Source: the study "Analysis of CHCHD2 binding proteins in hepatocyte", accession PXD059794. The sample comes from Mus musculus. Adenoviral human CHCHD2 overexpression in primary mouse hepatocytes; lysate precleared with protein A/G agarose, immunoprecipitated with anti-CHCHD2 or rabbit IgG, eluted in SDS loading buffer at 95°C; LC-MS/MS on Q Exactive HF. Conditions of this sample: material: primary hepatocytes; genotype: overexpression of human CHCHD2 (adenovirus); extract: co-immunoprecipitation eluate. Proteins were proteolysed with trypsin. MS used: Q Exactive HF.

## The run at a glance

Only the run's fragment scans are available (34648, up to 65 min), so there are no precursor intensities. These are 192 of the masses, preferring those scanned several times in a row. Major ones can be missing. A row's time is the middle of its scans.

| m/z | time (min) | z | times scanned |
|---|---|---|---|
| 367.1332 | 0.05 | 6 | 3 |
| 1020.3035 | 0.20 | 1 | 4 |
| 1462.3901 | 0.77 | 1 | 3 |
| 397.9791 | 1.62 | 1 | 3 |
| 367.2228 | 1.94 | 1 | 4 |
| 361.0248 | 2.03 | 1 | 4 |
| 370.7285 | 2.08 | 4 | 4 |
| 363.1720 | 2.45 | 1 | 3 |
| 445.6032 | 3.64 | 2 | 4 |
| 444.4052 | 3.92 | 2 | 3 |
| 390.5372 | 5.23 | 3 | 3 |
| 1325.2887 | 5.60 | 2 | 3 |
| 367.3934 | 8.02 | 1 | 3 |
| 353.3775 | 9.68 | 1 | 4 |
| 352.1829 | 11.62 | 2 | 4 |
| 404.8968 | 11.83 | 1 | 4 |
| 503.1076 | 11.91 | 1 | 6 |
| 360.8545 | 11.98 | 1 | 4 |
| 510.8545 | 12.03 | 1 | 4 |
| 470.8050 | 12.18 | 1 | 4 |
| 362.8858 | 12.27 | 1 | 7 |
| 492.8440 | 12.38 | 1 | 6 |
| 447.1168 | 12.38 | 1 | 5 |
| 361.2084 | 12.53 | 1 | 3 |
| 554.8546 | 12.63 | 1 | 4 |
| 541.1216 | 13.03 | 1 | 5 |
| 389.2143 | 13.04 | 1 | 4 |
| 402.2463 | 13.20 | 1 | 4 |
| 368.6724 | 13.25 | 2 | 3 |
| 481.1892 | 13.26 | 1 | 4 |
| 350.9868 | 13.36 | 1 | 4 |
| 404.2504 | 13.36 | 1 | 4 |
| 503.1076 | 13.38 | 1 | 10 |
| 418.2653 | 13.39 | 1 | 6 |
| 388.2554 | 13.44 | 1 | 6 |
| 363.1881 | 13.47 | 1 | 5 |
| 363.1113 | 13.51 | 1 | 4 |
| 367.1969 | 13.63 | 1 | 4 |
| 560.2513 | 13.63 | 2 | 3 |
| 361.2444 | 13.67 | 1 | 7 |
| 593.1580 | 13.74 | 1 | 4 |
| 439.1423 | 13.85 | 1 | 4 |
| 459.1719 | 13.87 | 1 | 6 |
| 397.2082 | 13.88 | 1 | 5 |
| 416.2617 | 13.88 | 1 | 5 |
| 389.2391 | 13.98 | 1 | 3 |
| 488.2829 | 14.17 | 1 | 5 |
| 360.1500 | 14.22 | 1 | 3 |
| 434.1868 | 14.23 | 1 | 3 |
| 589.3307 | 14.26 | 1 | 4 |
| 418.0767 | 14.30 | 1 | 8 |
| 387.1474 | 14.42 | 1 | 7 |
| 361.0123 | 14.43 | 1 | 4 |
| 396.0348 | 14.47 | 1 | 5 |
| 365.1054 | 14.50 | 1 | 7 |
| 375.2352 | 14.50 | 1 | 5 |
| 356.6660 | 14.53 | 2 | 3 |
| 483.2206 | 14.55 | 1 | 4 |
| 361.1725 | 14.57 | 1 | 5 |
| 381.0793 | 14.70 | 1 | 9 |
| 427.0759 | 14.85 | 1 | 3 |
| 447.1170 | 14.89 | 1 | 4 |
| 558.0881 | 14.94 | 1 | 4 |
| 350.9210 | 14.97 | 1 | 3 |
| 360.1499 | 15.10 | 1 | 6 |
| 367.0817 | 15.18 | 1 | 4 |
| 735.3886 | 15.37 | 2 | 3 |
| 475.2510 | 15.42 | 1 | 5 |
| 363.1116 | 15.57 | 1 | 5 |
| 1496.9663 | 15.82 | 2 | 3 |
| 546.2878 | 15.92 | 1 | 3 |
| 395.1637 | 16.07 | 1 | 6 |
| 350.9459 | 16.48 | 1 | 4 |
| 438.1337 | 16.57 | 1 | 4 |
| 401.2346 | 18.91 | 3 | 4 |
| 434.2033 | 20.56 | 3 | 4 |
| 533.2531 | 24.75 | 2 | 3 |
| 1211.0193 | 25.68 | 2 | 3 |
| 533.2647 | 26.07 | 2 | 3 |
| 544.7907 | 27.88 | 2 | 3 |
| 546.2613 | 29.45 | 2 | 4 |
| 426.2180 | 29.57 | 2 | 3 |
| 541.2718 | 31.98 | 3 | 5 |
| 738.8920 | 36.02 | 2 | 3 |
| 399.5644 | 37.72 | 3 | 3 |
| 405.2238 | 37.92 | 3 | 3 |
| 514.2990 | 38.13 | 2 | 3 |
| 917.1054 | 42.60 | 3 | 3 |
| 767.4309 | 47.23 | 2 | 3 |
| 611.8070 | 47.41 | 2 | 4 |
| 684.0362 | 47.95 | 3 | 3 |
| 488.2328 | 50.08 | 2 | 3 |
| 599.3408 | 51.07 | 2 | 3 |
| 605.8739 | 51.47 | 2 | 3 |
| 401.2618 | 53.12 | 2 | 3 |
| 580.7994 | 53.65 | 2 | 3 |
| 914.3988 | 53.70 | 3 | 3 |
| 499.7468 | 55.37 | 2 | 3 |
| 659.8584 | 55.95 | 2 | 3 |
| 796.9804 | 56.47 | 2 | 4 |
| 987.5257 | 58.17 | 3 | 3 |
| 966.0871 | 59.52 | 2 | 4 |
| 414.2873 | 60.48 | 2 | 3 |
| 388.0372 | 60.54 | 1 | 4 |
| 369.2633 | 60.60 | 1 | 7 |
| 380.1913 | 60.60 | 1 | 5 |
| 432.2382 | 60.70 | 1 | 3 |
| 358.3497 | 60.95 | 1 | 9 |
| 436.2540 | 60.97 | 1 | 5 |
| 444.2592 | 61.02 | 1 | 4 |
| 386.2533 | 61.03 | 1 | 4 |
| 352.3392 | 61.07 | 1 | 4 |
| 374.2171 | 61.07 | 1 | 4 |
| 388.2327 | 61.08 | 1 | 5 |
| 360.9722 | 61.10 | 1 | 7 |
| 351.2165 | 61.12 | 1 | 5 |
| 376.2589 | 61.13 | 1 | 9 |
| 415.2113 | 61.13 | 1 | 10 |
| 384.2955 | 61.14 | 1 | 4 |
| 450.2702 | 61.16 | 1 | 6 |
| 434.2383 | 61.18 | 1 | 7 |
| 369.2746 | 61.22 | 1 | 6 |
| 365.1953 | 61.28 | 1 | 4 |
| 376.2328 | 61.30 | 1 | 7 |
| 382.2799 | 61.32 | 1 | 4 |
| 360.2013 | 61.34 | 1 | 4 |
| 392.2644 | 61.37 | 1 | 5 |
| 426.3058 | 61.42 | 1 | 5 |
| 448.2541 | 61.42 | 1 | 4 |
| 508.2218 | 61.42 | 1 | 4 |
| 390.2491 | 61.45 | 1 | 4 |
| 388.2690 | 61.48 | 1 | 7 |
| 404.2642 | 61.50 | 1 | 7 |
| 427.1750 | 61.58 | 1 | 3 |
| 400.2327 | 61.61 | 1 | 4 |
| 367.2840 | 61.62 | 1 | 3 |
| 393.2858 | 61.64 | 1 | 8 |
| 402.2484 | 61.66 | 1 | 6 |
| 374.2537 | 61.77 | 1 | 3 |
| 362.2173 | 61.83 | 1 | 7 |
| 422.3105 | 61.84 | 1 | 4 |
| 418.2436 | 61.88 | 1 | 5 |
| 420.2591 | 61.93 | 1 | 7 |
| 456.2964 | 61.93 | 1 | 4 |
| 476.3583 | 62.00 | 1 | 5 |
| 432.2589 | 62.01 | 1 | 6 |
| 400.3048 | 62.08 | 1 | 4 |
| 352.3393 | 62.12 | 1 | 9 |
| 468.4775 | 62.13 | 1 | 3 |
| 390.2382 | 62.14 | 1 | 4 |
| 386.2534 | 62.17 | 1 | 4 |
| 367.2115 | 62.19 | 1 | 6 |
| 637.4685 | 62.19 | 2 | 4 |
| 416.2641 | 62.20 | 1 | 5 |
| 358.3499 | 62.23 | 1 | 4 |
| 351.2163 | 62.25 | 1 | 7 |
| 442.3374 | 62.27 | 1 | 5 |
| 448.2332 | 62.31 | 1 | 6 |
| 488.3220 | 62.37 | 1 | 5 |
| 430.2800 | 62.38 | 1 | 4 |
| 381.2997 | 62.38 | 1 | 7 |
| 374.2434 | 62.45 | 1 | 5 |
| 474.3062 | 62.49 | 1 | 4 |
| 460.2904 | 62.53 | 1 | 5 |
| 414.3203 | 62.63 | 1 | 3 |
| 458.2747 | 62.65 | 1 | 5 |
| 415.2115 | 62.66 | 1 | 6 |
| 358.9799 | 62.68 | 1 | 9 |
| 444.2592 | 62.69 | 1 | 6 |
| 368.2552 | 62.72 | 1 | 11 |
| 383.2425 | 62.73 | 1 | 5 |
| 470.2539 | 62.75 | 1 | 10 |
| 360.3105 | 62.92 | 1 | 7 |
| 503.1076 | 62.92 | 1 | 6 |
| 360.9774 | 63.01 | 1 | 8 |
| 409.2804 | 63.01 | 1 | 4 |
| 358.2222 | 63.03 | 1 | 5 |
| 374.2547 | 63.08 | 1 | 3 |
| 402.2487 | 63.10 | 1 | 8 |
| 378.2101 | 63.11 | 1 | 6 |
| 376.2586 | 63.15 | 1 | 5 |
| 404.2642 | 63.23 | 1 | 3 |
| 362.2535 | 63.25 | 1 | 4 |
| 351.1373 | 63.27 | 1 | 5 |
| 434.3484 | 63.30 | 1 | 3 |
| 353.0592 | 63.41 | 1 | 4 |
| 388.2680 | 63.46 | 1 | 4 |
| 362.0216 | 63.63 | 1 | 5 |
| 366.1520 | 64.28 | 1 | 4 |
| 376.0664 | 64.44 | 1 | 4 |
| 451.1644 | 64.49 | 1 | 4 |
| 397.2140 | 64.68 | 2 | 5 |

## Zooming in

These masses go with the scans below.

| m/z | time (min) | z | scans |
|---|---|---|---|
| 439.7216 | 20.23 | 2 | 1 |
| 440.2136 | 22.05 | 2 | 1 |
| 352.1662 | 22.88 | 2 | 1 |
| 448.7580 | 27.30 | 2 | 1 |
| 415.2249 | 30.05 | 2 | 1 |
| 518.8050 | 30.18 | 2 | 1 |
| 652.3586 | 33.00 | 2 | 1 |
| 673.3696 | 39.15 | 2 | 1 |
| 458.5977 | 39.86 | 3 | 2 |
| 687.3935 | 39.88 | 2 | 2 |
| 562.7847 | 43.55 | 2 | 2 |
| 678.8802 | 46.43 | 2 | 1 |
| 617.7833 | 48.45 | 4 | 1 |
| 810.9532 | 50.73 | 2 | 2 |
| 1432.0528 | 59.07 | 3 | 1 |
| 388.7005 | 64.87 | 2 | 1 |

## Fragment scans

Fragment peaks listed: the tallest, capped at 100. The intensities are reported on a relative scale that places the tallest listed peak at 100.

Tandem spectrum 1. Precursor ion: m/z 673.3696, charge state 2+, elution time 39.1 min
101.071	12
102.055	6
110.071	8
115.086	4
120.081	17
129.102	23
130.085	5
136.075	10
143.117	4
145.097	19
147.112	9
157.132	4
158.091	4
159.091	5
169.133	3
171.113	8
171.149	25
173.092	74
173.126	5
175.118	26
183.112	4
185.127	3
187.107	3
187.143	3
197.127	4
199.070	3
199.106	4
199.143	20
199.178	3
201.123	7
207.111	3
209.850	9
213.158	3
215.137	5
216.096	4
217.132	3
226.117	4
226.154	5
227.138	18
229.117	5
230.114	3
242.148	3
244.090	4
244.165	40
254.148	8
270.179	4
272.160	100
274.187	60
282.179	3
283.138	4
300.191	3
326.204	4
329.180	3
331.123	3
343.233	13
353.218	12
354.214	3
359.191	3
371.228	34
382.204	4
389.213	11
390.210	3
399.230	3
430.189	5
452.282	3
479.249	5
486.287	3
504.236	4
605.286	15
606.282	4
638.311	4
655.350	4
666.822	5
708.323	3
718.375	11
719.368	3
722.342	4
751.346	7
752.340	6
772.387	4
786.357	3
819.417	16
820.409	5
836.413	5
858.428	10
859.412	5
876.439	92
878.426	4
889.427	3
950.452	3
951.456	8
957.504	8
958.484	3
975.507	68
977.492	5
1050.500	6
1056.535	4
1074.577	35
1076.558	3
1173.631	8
Peak identities: none
Possible sequences: no reliable match

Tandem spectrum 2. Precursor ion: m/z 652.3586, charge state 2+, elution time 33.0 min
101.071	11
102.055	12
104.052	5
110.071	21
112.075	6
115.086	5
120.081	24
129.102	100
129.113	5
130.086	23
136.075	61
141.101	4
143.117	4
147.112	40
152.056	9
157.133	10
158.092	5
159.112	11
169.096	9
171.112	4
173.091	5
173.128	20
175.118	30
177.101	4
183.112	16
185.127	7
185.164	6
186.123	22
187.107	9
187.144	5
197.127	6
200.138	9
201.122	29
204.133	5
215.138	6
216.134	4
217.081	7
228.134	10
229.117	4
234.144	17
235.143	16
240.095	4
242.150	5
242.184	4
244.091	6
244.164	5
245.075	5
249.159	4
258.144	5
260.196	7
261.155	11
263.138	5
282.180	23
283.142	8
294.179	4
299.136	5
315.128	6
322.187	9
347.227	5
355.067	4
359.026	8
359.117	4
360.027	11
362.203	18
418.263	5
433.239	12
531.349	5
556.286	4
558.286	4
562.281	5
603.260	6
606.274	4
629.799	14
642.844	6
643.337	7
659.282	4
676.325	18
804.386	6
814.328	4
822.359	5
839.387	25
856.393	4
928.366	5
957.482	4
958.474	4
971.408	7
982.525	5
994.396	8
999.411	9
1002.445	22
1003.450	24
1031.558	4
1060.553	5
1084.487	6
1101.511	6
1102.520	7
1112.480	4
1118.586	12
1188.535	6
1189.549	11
Peak identities:
147.112	y1 +K
234.144	y2 +S
347.227	y3 +I
418.263	y4 +A
531.349	y5 +L
1031.558	y9
1118.586	y10 +S
186.123	b2 +GK
957.482	b9
129.102	y1-H2O
130.086	y1-NH3
216.134	y2-H2O
169.096	b2-NH3
102.055	imm. E
Possible sequences:
#1 GKSEEEILAISK 0.90
Apparently also in the isolation window: ISVYYNEATGGK (2+, m/z 651.32): b2 201.122, y2 204.133, y3 261.155, y4 362.203, y5 433.239, y6 562.281, y7 676.325, y8 839.387, y9 1002.445, y10 1101.511

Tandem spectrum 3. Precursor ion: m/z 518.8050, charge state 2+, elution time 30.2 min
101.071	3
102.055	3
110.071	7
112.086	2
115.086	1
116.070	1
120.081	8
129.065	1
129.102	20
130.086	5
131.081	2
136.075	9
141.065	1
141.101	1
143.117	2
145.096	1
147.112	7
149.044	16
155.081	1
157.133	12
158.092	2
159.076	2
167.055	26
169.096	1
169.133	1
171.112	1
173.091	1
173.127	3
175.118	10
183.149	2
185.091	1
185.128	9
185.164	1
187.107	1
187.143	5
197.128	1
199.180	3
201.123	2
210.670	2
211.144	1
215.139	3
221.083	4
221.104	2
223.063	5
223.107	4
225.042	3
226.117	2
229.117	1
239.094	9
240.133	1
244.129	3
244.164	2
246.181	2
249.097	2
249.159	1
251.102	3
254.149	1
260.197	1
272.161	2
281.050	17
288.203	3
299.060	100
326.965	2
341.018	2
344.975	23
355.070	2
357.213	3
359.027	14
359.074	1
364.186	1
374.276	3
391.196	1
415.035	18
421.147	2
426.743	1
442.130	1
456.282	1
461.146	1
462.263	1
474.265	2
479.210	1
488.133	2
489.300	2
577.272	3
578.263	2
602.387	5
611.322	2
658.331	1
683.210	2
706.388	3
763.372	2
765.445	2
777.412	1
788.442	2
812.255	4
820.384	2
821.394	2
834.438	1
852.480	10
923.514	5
Peak identities:
147.112	y1 +K
246.181	y2 +V
374.276	y3 +K
489.300	y4 +D
602.387	y5 +L
765.445	y6 +Y
852.480	y7 +S
426.743	y7^2
923.514	y8 +A
462.263	y8^2
185.128	b2 +LA
272.161	b3 +S
129.102	y1-H2O
130.086	y1-NH3
254.149	b3-H2O
157.133	a2
244.164	a3
136.075	imm. Y
Possible sequences:
#1 LASYLDKVK 0.99

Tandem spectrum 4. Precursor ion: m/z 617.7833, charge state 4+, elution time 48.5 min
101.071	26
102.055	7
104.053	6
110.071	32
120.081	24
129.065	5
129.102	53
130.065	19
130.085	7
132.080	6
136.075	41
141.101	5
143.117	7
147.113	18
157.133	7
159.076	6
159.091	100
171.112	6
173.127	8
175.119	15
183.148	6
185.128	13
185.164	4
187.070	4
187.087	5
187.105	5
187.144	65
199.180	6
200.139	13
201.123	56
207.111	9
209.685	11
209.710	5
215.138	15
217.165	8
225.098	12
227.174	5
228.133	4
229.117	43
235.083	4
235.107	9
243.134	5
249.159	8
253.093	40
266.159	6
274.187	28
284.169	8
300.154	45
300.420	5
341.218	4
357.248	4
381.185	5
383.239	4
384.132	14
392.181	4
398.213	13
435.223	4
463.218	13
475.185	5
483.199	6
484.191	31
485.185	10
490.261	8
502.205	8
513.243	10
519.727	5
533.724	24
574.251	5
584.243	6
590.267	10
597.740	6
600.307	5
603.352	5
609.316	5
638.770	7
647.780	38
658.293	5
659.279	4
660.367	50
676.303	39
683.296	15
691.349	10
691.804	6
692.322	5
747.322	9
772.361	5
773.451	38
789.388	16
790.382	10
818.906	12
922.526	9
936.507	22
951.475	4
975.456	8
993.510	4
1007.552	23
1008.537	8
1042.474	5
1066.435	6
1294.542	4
Peak identities:
147.113	y1 +K
284.169	y2 +H
398.213	y3 +N
513.243	y4 +D
676.303	y5 +Y
789.388	y6 +L
975.456	y7 +W
253.093	b2 +DH
384.132	b3 +M
483.199	b4 +V
584.243	b5 +T
484.191	b8^2 +MHD
1066.435	b9 +V
533.724	b9^2
590.267	b10^2 +L
1294.542	b11 +D
647.780	b11^2
683.296	b12^2 +A
747.322	b13^2 +Q
129.102	y1-H2O
130.085	y1-NH3
266.159	y2-H2O
381.185	y3-NH3
658.293	y5-H2O
659.279	y5-NH3
772.361	y6-NH3
235.083	b2-H2O
475.185	b8-H2O^2
638.770	b11-H2O^2
225.098	a2
392.181	LYD internal
101.071	imm. Q
104.053	imm. M
110.071	imm. H
136.075	imm. Y
159.091	imm. W
Possible sequences:
#1 DHMVTMHDVLDAQWLYDNHK 0.99
Apparently also in the isolation window: DIAYLGITDVR (2+, m/z 618.34): y1 175.119, b2 229.117, y2 274.187, b3 300.154, b4 463.218, y4 490.261, y6 660.367, y7 773.451, y8 936.507, y9 1007.552

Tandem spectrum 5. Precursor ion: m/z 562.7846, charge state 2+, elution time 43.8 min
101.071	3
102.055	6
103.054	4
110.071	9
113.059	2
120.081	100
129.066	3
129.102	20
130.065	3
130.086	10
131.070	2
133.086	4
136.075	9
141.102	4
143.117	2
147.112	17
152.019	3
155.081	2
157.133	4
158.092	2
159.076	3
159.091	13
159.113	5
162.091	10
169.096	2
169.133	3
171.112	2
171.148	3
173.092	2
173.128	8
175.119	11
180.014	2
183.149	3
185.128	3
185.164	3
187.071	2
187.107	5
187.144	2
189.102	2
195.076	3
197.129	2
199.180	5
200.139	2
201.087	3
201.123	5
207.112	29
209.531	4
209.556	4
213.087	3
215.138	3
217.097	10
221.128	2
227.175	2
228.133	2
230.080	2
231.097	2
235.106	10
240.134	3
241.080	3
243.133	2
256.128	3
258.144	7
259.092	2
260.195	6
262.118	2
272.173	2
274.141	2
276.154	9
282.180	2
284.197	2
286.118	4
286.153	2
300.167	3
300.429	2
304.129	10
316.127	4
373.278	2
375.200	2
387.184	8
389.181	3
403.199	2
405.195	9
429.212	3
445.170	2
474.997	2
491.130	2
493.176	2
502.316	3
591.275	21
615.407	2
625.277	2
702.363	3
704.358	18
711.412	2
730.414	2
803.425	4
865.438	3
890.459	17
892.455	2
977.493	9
Peak identities:
147.112	y1 +K
276.154	y2 +E
405.195	y3 +E
591.275	y4 +W
704.358	y5 +L
803.425	y6 +V
890.459	y7 +S
977.493	y8 +S
235.106	b2 +FS
129.102	y1-H2O
130.086	y1-NH3
258.144	y2-H2O
387.184	y3-H2O
217.097	b2-H2O
304.129	b3-H2O
403.199	b4-H2O
702.363	b6-H2O
207.112	a2
159.113	SV-CO internal
169.096	SV-H2O internal
187.107	SV internal
231.097	EE-CO internal
241.080	EE-H2O internal
259.092	EE internal
272.173	LW-CO internal
300.167	LW internal
316.127	WE internal
429.212	LWE internal
445.170	WEE internal
102.055	imm. E
120.081	imm. F
159.091	imm. W
Possible sequences:
#1 FSSVLWEEK 0.99

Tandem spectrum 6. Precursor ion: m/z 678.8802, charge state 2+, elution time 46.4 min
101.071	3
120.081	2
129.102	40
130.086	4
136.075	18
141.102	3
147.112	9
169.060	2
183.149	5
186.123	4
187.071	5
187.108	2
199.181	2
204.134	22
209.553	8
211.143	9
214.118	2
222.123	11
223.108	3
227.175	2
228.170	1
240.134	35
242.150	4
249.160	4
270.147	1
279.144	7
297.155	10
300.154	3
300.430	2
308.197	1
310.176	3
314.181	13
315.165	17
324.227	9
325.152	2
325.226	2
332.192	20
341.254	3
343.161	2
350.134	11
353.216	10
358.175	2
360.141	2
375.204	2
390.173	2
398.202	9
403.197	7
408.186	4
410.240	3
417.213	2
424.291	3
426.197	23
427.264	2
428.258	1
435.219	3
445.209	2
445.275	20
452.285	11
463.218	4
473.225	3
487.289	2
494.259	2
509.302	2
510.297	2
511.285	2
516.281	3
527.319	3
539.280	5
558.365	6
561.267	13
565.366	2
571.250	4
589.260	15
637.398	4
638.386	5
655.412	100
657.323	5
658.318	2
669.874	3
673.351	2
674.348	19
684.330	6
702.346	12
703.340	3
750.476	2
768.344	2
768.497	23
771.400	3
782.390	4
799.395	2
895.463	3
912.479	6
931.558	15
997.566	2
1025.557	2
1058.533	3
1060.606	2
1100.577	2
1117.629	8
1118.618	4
Peak identities:
147.112	y1 +K
204.134	y2 +G
332.192	y3 +Q
445.275	y4 +L
655.412	y6 +PL
768.497	y7 +L
931.558	y8 +Y
1060.606	y9 +E
1117.629	y10 +G
240.134	b2 +[Gln->pyro-Glu]-QK
297.155	b3 +G
426.197	b4 +E
589.260	b5 +Y
702.346	b6 +L
799.395	b7 +P
912.479	b8 +L
1025.557	b9 +L
129.102	y1-H2O
130.086	y1-NH3
186.123	y2-H2O
187.108	y2-NH3
314.181	y3-H2O
315.165	y3-NH3
427.264	y4-H2O
638.386	y6-NH3
222.123	b2-H2O
223.108	b2-NH3
279.144	b3-H2O
408.186	b4-H2O
571.250	b5-H2O
684.330	b6-H2O
343.161	b6-NH3^2
398.202	a4
561.267	a5
674.348	a6
771.400	a7
997.566	a9
669.874	p-H2O^2
169.060	GE-H2O internal
183.149	LP-CO internal
187.071	GE internal
199.181	LL-CO internal
211.143	LP internal
227.175	LL internal
242.150	LQ internal
324.227	LPL internal
350.134	GEY internal
452.285	PLLQ internal
463.218	GEYL internal
487.289	YLPL internal
101.071	imm. Q
136.075	imm. Y
Possible sequences:
#1 [Gln->pyro-Glu]-QKGEYLPLLQGK 0.99

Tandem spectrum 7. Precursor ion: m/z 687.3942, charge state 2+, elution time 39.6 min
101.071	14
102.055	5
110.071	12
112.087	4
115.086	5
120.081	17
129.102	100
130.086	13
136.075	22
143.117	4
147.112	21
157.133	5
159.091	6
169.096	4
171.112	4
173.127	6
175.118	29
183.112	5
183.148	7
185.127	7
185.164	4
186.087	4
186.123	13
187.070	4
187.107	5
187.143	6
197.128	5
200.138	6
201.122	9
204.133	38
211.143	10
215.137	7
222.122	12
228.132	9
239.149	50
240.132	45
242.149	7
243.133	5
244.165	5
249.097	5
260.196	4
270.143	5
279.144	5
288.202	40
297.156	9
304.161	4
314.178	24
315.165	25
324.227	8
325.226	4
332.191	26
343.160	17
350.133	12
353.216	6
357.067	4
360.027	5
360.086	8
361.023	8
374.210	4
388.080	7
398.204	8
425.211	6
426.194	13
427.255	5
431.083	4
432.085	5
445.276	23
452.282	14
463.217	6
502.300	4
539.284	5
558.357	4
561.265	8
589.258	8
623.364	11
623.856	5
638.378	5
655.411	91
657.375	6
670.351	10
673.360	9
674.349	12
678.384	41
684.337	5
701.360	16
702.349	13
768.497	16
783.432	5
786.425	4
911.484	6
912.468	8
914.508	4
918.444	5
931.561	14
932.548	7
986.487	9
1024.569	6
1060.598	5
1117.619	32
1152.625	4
Against scan 6, the neutral mass is about 17.03 Da heavier. The peaks in common include that scan's y2, y3, y4, y6, y7, y8, y9 and y10. Moved by the same mass: that scan's b3 to 314.178.
Peak identities:
147.112	y1 +K
204.133	y2 +G
332.191	y3 +Q
445.276	y4 +L
558.357	y5 +L
655.411	y6 +P
768.497	y7 +L
931.561	y8 +Y
1060.598	y9 +E
1117.619	y10 +G
623.364	y11^2 +K
314.178	b3 +QKG
129.102	y1-H2O
130.086	y1-NH3
186.123	y2-H2O
187.107	y2-NH3
315.165	y3-NH3
638.378	y6-NH3
239.149	b2-H2O
240.132	b2-NH3
297.156	b3-NH3
425.211	b4-H2O
426.194	b4-NH3
589.258	b5-NH3
701.360	b6-H2O
702.349	b6-NH3
911.484	b8-H2O
912.468	b8-NH3
1024.569	b9-H2O
1152.625	b10-H2O
101.071	a1
678.384	p-H2O^2
183.148	LP-CO internal
186.087	QG internal
187.070	GE internal
211.143	LP internal
242.149	LQ internal
324.227	LPL internal
350.133	GEY internal
452.282	PLLQ internal
463.217	GEYL internal
102.055	imm. E
136.075	imm. Y
Possible sequences:
#1 QKGEYLPLLQGK 0.99

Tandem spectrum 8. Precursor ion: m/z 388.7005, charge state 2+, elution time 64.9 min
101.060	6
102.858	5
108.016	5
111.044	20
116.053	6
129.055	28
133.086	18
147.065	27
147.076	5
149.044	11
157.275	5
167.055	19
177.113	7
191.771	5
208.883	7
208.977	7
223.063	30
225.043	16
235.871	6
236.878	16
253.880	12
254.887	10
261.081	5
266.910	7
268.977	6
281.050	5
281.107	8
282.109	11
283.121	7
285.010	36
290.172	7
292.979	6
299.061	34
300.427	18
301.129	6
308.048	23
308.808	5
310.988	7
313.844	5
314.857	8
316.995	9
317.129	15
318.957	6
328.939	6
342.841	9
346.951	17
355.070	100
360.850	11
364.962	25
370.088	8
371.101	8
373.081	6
Peak identities: none
Possible sequences: no confident match

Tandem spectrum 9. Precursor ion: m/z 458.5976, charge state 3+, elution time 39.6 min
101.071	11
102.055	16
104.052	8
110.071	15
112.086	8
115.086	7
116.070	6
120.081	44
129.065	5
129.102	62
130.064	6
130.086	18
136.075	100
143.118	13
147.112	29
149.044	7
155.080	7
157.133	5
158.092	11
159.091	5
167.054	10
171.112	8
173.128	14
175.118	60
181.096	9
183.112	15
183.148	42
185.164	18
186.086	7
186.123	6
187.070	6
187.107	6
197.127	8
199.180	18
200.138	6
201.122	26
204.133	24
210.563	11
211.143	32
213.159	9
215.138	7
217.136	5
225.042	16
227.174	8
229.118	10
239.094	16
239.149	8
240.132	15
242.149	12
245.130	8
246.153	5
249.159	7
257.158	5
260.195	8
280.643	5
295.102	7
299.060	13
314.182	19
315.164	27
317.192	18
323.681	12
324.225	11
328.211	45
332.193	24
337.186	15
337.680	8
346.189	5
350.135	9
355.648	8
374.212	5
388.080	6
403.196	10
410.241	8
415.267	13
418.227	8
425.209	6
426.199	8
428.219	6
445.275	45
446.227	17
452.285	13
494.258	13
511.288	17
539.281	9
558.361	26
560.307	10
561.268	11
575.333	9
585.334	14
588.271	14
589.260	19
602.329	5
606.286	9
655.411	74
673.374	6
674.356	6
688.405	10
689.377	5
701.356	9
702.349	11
The same neutral mass as scan 7, at another charge and at about the same time. The peaks in common include that scan's b3, y1, y2, y3, y4, y5 and y6.
Peak identities:
147.112	y1 +K
204.133	y2 +G
332.193	y3 +Q
445.275	y4 +L
558.361	y5 +L
655.411	y6 +P
328.211	y6^2
257.158	b2 +QK
314.182	b3 +G
606.286	b5 +EY
129.102	y1-H2O
130.086	y1-NH3
186.123	y2-H2O
187.107	y2-NH3
315.164	y3-NH3
239.149	b2-H2O
240.132	b2-NH3
120.081	b2-H2O^2
425.209	b4-H2O
426.199	b4-NH3
588.271	b5-H2O
589.260	b5-NH3
701.356	b6-H2O
702.349	b6-NH3
101.071	a1
324.225	LPL internal
350.135	GEY internal
452.285	PLLQ internal
102.055	imm. E
136.075	imm. Y
Possible sequences:
#1 QKGEYLPLLQGK 0.99

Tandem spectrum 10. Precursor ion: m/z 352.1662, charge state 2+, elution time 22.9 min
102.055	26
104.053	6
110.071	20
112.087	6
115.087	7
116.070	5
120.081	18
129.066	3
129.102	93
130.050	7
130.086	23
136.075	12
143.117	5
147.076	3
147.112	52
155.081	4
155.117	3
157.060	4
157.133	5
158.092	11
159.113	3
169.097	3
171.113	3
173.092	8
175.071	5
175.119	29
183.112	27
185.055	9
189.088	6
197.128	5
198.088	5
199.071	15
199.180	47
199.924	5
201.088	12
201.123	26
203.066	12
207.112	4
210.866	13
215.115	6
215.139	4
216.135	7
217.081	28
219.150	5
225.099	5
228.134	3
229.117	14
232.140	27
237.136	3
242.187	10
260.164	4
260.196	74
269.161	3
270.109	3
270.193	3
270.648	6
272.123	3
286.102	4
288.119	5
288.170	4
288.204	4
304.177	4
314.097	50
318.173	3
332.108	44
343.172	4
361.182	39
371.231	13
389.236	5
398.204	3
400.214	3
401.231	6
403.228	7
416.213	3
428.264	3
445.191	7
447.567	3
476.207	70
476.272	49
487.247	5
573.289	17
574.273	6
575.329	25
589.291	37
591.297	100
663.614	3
Peak identities:
147.112	y1 +K
416.213	y4 +PGD
487.247	y5 +A
217.081	b2 +ES
288.119	b3 +A
129.102	y1-H2O
130.086	y1-NH3
398.204	y4-H2O
199.071	b2-H2O
270.109	b3-H2O
102.055	a1
189.088	a2
Possible sequences:
#1 ESAPGDK 0.90

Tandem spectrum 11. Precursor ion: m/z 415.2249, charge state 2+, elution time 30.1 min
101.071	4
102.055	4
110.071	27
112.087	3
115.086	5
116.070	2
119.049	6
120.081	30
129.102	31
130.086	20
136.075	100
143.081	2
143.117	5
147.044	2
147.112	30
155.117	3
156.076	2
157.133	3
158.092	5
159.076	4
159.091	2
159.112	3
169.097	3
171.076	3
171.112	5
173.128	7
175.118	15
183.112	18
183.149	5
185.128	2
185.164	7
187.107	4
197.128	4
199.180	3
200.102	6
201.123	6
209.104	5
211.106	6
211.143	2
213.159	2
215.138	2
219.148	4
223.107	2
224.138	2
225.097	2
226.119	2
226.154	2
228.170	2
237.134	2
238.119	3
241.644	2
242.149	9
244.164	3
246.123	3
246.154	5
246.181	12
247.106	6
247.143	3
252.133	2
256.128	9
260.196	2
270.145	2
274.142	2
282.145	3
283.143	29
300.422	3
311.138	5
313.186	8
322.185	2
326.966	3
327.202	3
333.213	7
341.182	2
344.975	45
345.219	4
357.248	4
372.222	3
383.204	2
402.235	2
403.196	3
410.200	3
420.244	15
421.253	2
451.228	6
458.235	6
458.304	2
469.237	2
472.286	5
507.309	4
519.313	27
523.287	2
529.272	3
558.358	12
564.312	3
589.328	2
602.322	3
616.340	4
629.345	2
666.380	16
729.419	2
Peak identities:
147.112	y1 +K
246.181	y2 +V
333.213	y3 +S
420.244	y4 +S
519.313	y5 +V
666.380	y6 +F
311.138	b2 +YF
129.102	y1-H2O
130.086	y1-NH3
228.170	y2-H2O
402.235	y4-H2O
283.143	a2
159.112	VS-CO internal
169.097	VS-H2O internal
187.107	VS internal
219.148	FV-CO internal
247.143	FV internal
120.081	imm. F
136.075	imm. Y
Possible sequences:
#1 YFVSSVK 0.99

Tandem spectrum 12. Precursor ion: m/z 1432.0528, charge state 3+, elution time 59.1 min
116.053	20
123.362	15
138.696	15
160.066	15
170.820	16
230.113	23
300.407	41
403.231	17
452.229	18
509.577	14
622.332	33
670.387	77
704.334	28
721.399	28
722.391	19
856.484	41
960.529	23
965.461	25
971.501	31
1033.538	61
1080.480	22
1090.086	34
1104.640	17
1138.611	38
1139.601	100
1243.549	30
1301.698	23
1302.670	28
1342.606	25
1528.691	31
Peak identities:
452.229	y3 +NYR
622.332	y5 +GI
721.399	y6 +V
965.461	y8 +ED
1080.480	y9 +D
1243.549	y10 +Y
1342.606	y11 +V
1528.691	y12 +W
230.113	b2 +TQ
722.391	b6
1104.640	b9 +LLR
1033.538	b18^2
1090.086	b19^2 +L
1139.601	b20^2 +V
960.529	b17-NH3^2
Possible sequences:
#1 TQLEHILLRPDTYIGSVELVTQQMWVYDEDVGINYR 0.90

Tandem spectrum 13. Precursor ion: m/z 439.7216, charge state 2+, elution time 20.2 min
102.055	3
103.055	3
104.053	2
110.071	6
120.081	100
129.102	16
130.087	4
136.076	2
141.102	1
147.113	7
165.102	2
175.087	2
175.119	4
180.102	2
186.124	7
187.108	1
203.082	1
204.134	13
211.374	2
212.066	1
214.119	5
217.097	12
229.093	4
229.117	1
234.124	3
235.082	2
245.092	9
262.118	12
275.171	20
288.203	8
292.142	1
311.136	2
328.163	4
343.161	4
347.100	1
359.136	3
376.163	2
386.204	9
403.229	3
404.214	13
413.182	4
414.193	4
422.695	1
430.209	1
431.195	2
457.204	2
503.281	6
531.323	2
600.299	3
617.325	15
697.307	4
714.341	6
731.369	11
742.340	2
Peak identities:
147.113	y1 +K
204.134	y2 +G
275.171	y3 +A
404.214	y4 +E
503.281	y5 +V
617.325	y6 +N
731.369	y7 +N
262.118	b2 +FN
376.163	b3 +N
129.102	y1-H2O
130.087	y1-NH3
186.124	y2-H2O
187.108	y2-NH3
386.204	y4-H2O
600.299	y6-NH3
714.341	y7-NH3
245.092	b2-NH3
359.136	b3-NH3
234.124	a2
214.119	NV internal
229.093	NN internal
229.117	VE internal
328.163	NNV internal
343.161	NVE internal
457.204	NNVE internal
102.055	imm. E
120.081	imm. F
Possible sequences:
#1 FNNVEAGK 0.99

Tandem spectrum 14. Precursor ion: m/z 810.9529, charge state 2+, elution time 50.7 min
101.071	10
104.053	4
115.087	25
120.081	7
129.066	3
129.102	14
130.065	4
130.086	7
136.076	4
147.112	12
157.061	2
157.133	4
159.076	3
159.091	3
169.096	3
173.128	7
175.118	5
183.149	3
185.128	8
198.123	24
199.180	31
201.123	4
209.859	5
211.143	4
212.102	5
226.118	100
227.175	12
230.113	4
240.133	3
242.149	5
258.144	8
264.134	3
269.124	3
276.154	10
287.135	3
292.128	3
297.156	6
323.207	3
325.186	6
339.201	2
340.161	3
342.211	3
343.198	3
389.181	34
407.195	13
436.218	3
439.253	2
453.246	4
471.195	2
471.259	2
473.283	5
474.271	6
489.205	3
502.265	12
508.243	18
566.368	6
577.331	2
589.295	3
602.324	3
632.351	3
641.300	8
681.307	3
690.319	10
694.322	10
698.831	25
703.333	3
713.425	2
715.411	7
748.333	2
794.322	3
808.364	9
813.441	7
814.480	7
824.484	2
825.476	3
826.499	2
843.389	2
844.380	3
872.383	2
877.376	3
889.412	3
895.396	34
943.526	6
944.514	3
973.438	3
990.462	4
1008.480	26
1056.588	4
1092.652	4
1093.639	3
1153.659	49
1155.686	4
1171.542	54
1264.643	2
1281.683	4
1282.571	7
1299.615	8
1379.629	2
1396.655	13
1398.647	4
Peak identities: none
Possible sequences: unknown

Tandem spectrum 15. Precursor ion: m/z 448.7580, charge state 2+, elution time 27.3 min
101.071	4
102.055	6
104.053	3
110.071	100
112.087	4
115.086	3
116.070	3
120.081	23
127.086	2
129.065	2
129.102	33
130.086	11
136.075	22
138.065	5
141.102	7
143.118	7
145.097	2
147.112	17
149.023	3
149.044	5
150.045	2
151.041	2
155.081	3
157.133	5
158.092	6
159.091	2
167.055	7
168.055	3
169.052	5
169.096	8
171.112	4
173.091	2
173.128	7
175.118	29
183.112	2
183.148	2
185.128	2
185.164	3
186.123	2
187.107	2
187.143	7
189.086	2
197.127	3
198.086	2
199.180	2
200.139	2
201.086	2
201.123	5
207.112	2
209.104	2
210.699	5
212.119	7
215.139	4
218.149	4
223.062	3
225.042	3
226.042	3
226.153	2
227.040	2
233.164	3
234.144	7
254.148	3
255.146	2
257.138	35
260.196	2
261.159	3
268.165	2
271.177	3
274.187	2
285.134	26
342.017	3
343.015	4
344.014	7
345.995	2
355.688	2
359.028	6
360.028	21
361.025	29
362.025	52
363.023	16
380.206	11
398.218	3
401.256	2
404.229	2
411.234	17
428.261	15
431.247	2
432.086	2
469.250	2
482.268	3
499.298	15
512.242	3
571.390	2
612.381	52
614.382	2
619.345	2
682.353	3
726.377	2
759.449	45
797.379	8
Peak identities:
175.118	y1 +R
274.187	y2 +V
428.261	y4 +PG
499.298	y5 +A
612.381	y6 +L
759.449	y7 +F
285.134	b2 +HF
398.218	b3 +L
469.250	b4 +A
158.092	y1-NH3
411.234	y4-NH3
482.268	y5-NH3
380.206	b3-H2O
257.138	a2
127.086	PG-CO internal
141.102	AP-CO internal
155.081	PG internal
157.133	LA-CO internal
169.096	AP internal
185.128	LA internal
233.164	FL-CO internal
254.148	PGV internal
261.159	FL internal
110.071	imm. H
112.087	imm. R-NH3
120.081	imm. F
Possible sequences:
#1 HFLAPGVR 0.99

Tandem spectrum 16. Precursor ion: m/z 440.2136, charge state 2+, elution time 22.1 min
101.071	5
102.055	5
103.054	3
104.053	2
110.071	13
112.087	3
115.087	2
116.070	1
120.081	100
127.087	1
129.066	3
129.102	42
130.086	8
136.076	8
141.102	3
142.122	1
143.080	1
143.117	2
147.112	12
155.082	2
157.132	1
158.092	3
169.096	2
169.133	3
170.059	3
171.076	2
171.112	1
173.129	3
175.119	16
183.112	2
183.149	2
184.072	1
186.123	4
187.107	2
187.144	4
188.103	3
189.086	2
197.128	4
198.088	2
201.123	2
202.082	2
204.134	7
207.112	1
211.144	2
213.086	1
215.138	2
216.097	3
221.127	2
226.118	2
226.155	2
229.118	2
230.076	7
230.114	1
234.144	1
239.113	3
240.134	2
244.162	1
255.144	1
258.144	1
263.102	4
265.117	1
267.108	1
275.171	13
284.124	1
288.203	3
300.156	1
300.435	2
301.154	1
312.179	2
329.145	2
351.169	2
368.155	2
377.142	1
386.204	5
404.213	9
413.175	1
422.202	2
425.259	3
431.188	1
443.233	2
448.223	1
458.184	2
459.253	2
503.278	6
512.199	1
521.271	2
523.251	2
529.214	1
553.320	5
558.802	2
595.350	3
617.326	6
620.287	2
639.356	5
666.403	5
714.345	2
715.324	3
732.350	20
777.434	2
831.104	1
Against scan 13, the neutral mass is about 0.98 Da heavier. Shared peaks include that scan's y1, y2, y3, y4, y5 and y6. Shifted by that mass: that scan's b2 to 263.102, b3 to 377.142, y7 to 732.350.
Peak identities:
147.112	y1 +K
204.134	y2 +G
275.171	y3 +A
404.213	y4 +E
503.278	y5 +V
617.326	y6 +N
732.350	y7 +N[Deamidated]
263.102	b2 +FN[Deamidated]
377.142	b3 +N
129.102	y1-H2O
130.086	y1-NH3
186.123	y2-H2O
187.107	y2-NH3
258.144	y3-NH3
386.204	y4-H2O
714.345	y7-H2O
715.324	y7-NH3
101.071	AG-CO internal
129.066	AG internal
201.123	VE-CO internal
202.082	N[Deamidated]N-CO internal
229.118	VE internal
230.076	N[Deamidated]N internal
300.156	VEA internal
329.145	N[Deamidated]NV internal
458.184	N[Deamidated]NVE internal
102.055	imm. E
120.081	imm. F
Possible sequences:
#1 FN[Deamidated]NVEAGK 0.99

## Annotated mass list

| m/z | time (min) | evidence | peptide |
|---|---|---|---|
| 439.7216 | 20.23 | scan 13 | FNNVEAGK |
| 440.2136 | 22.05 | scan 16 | FN[Deamidated]NVEAGK |
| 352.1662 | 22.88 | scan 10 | ESAPGDK |
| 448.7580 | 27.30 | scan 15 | HFLAPGVR |
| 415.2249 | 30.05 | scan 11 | YFVSSVK |
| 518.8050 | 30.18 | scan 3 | LASYLDKVK |
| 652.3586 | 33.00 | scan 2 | GKSEEEILAISK |
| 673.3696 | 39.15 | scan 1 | unknown |
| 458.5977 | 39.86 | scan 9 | QKGEYLPLLQGK |
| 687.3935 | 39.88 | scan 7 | QKGEYLPLLQGK |
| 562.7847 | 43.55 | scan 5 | FSSVLWEEK |
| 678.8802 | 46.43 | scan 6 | [Gln->pyro-Glu]-QKGEYLPLLQGK |
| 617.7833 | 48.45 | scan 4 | DHMVTMHDVLDAQWLYDNHK |
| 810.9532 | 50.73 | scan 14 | unknown |
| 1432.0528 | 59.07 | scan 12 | TQLEHILLRPDTYIGSVELVTQQMWVYDEDVGINYR |
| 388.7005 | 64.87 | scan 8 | unknown |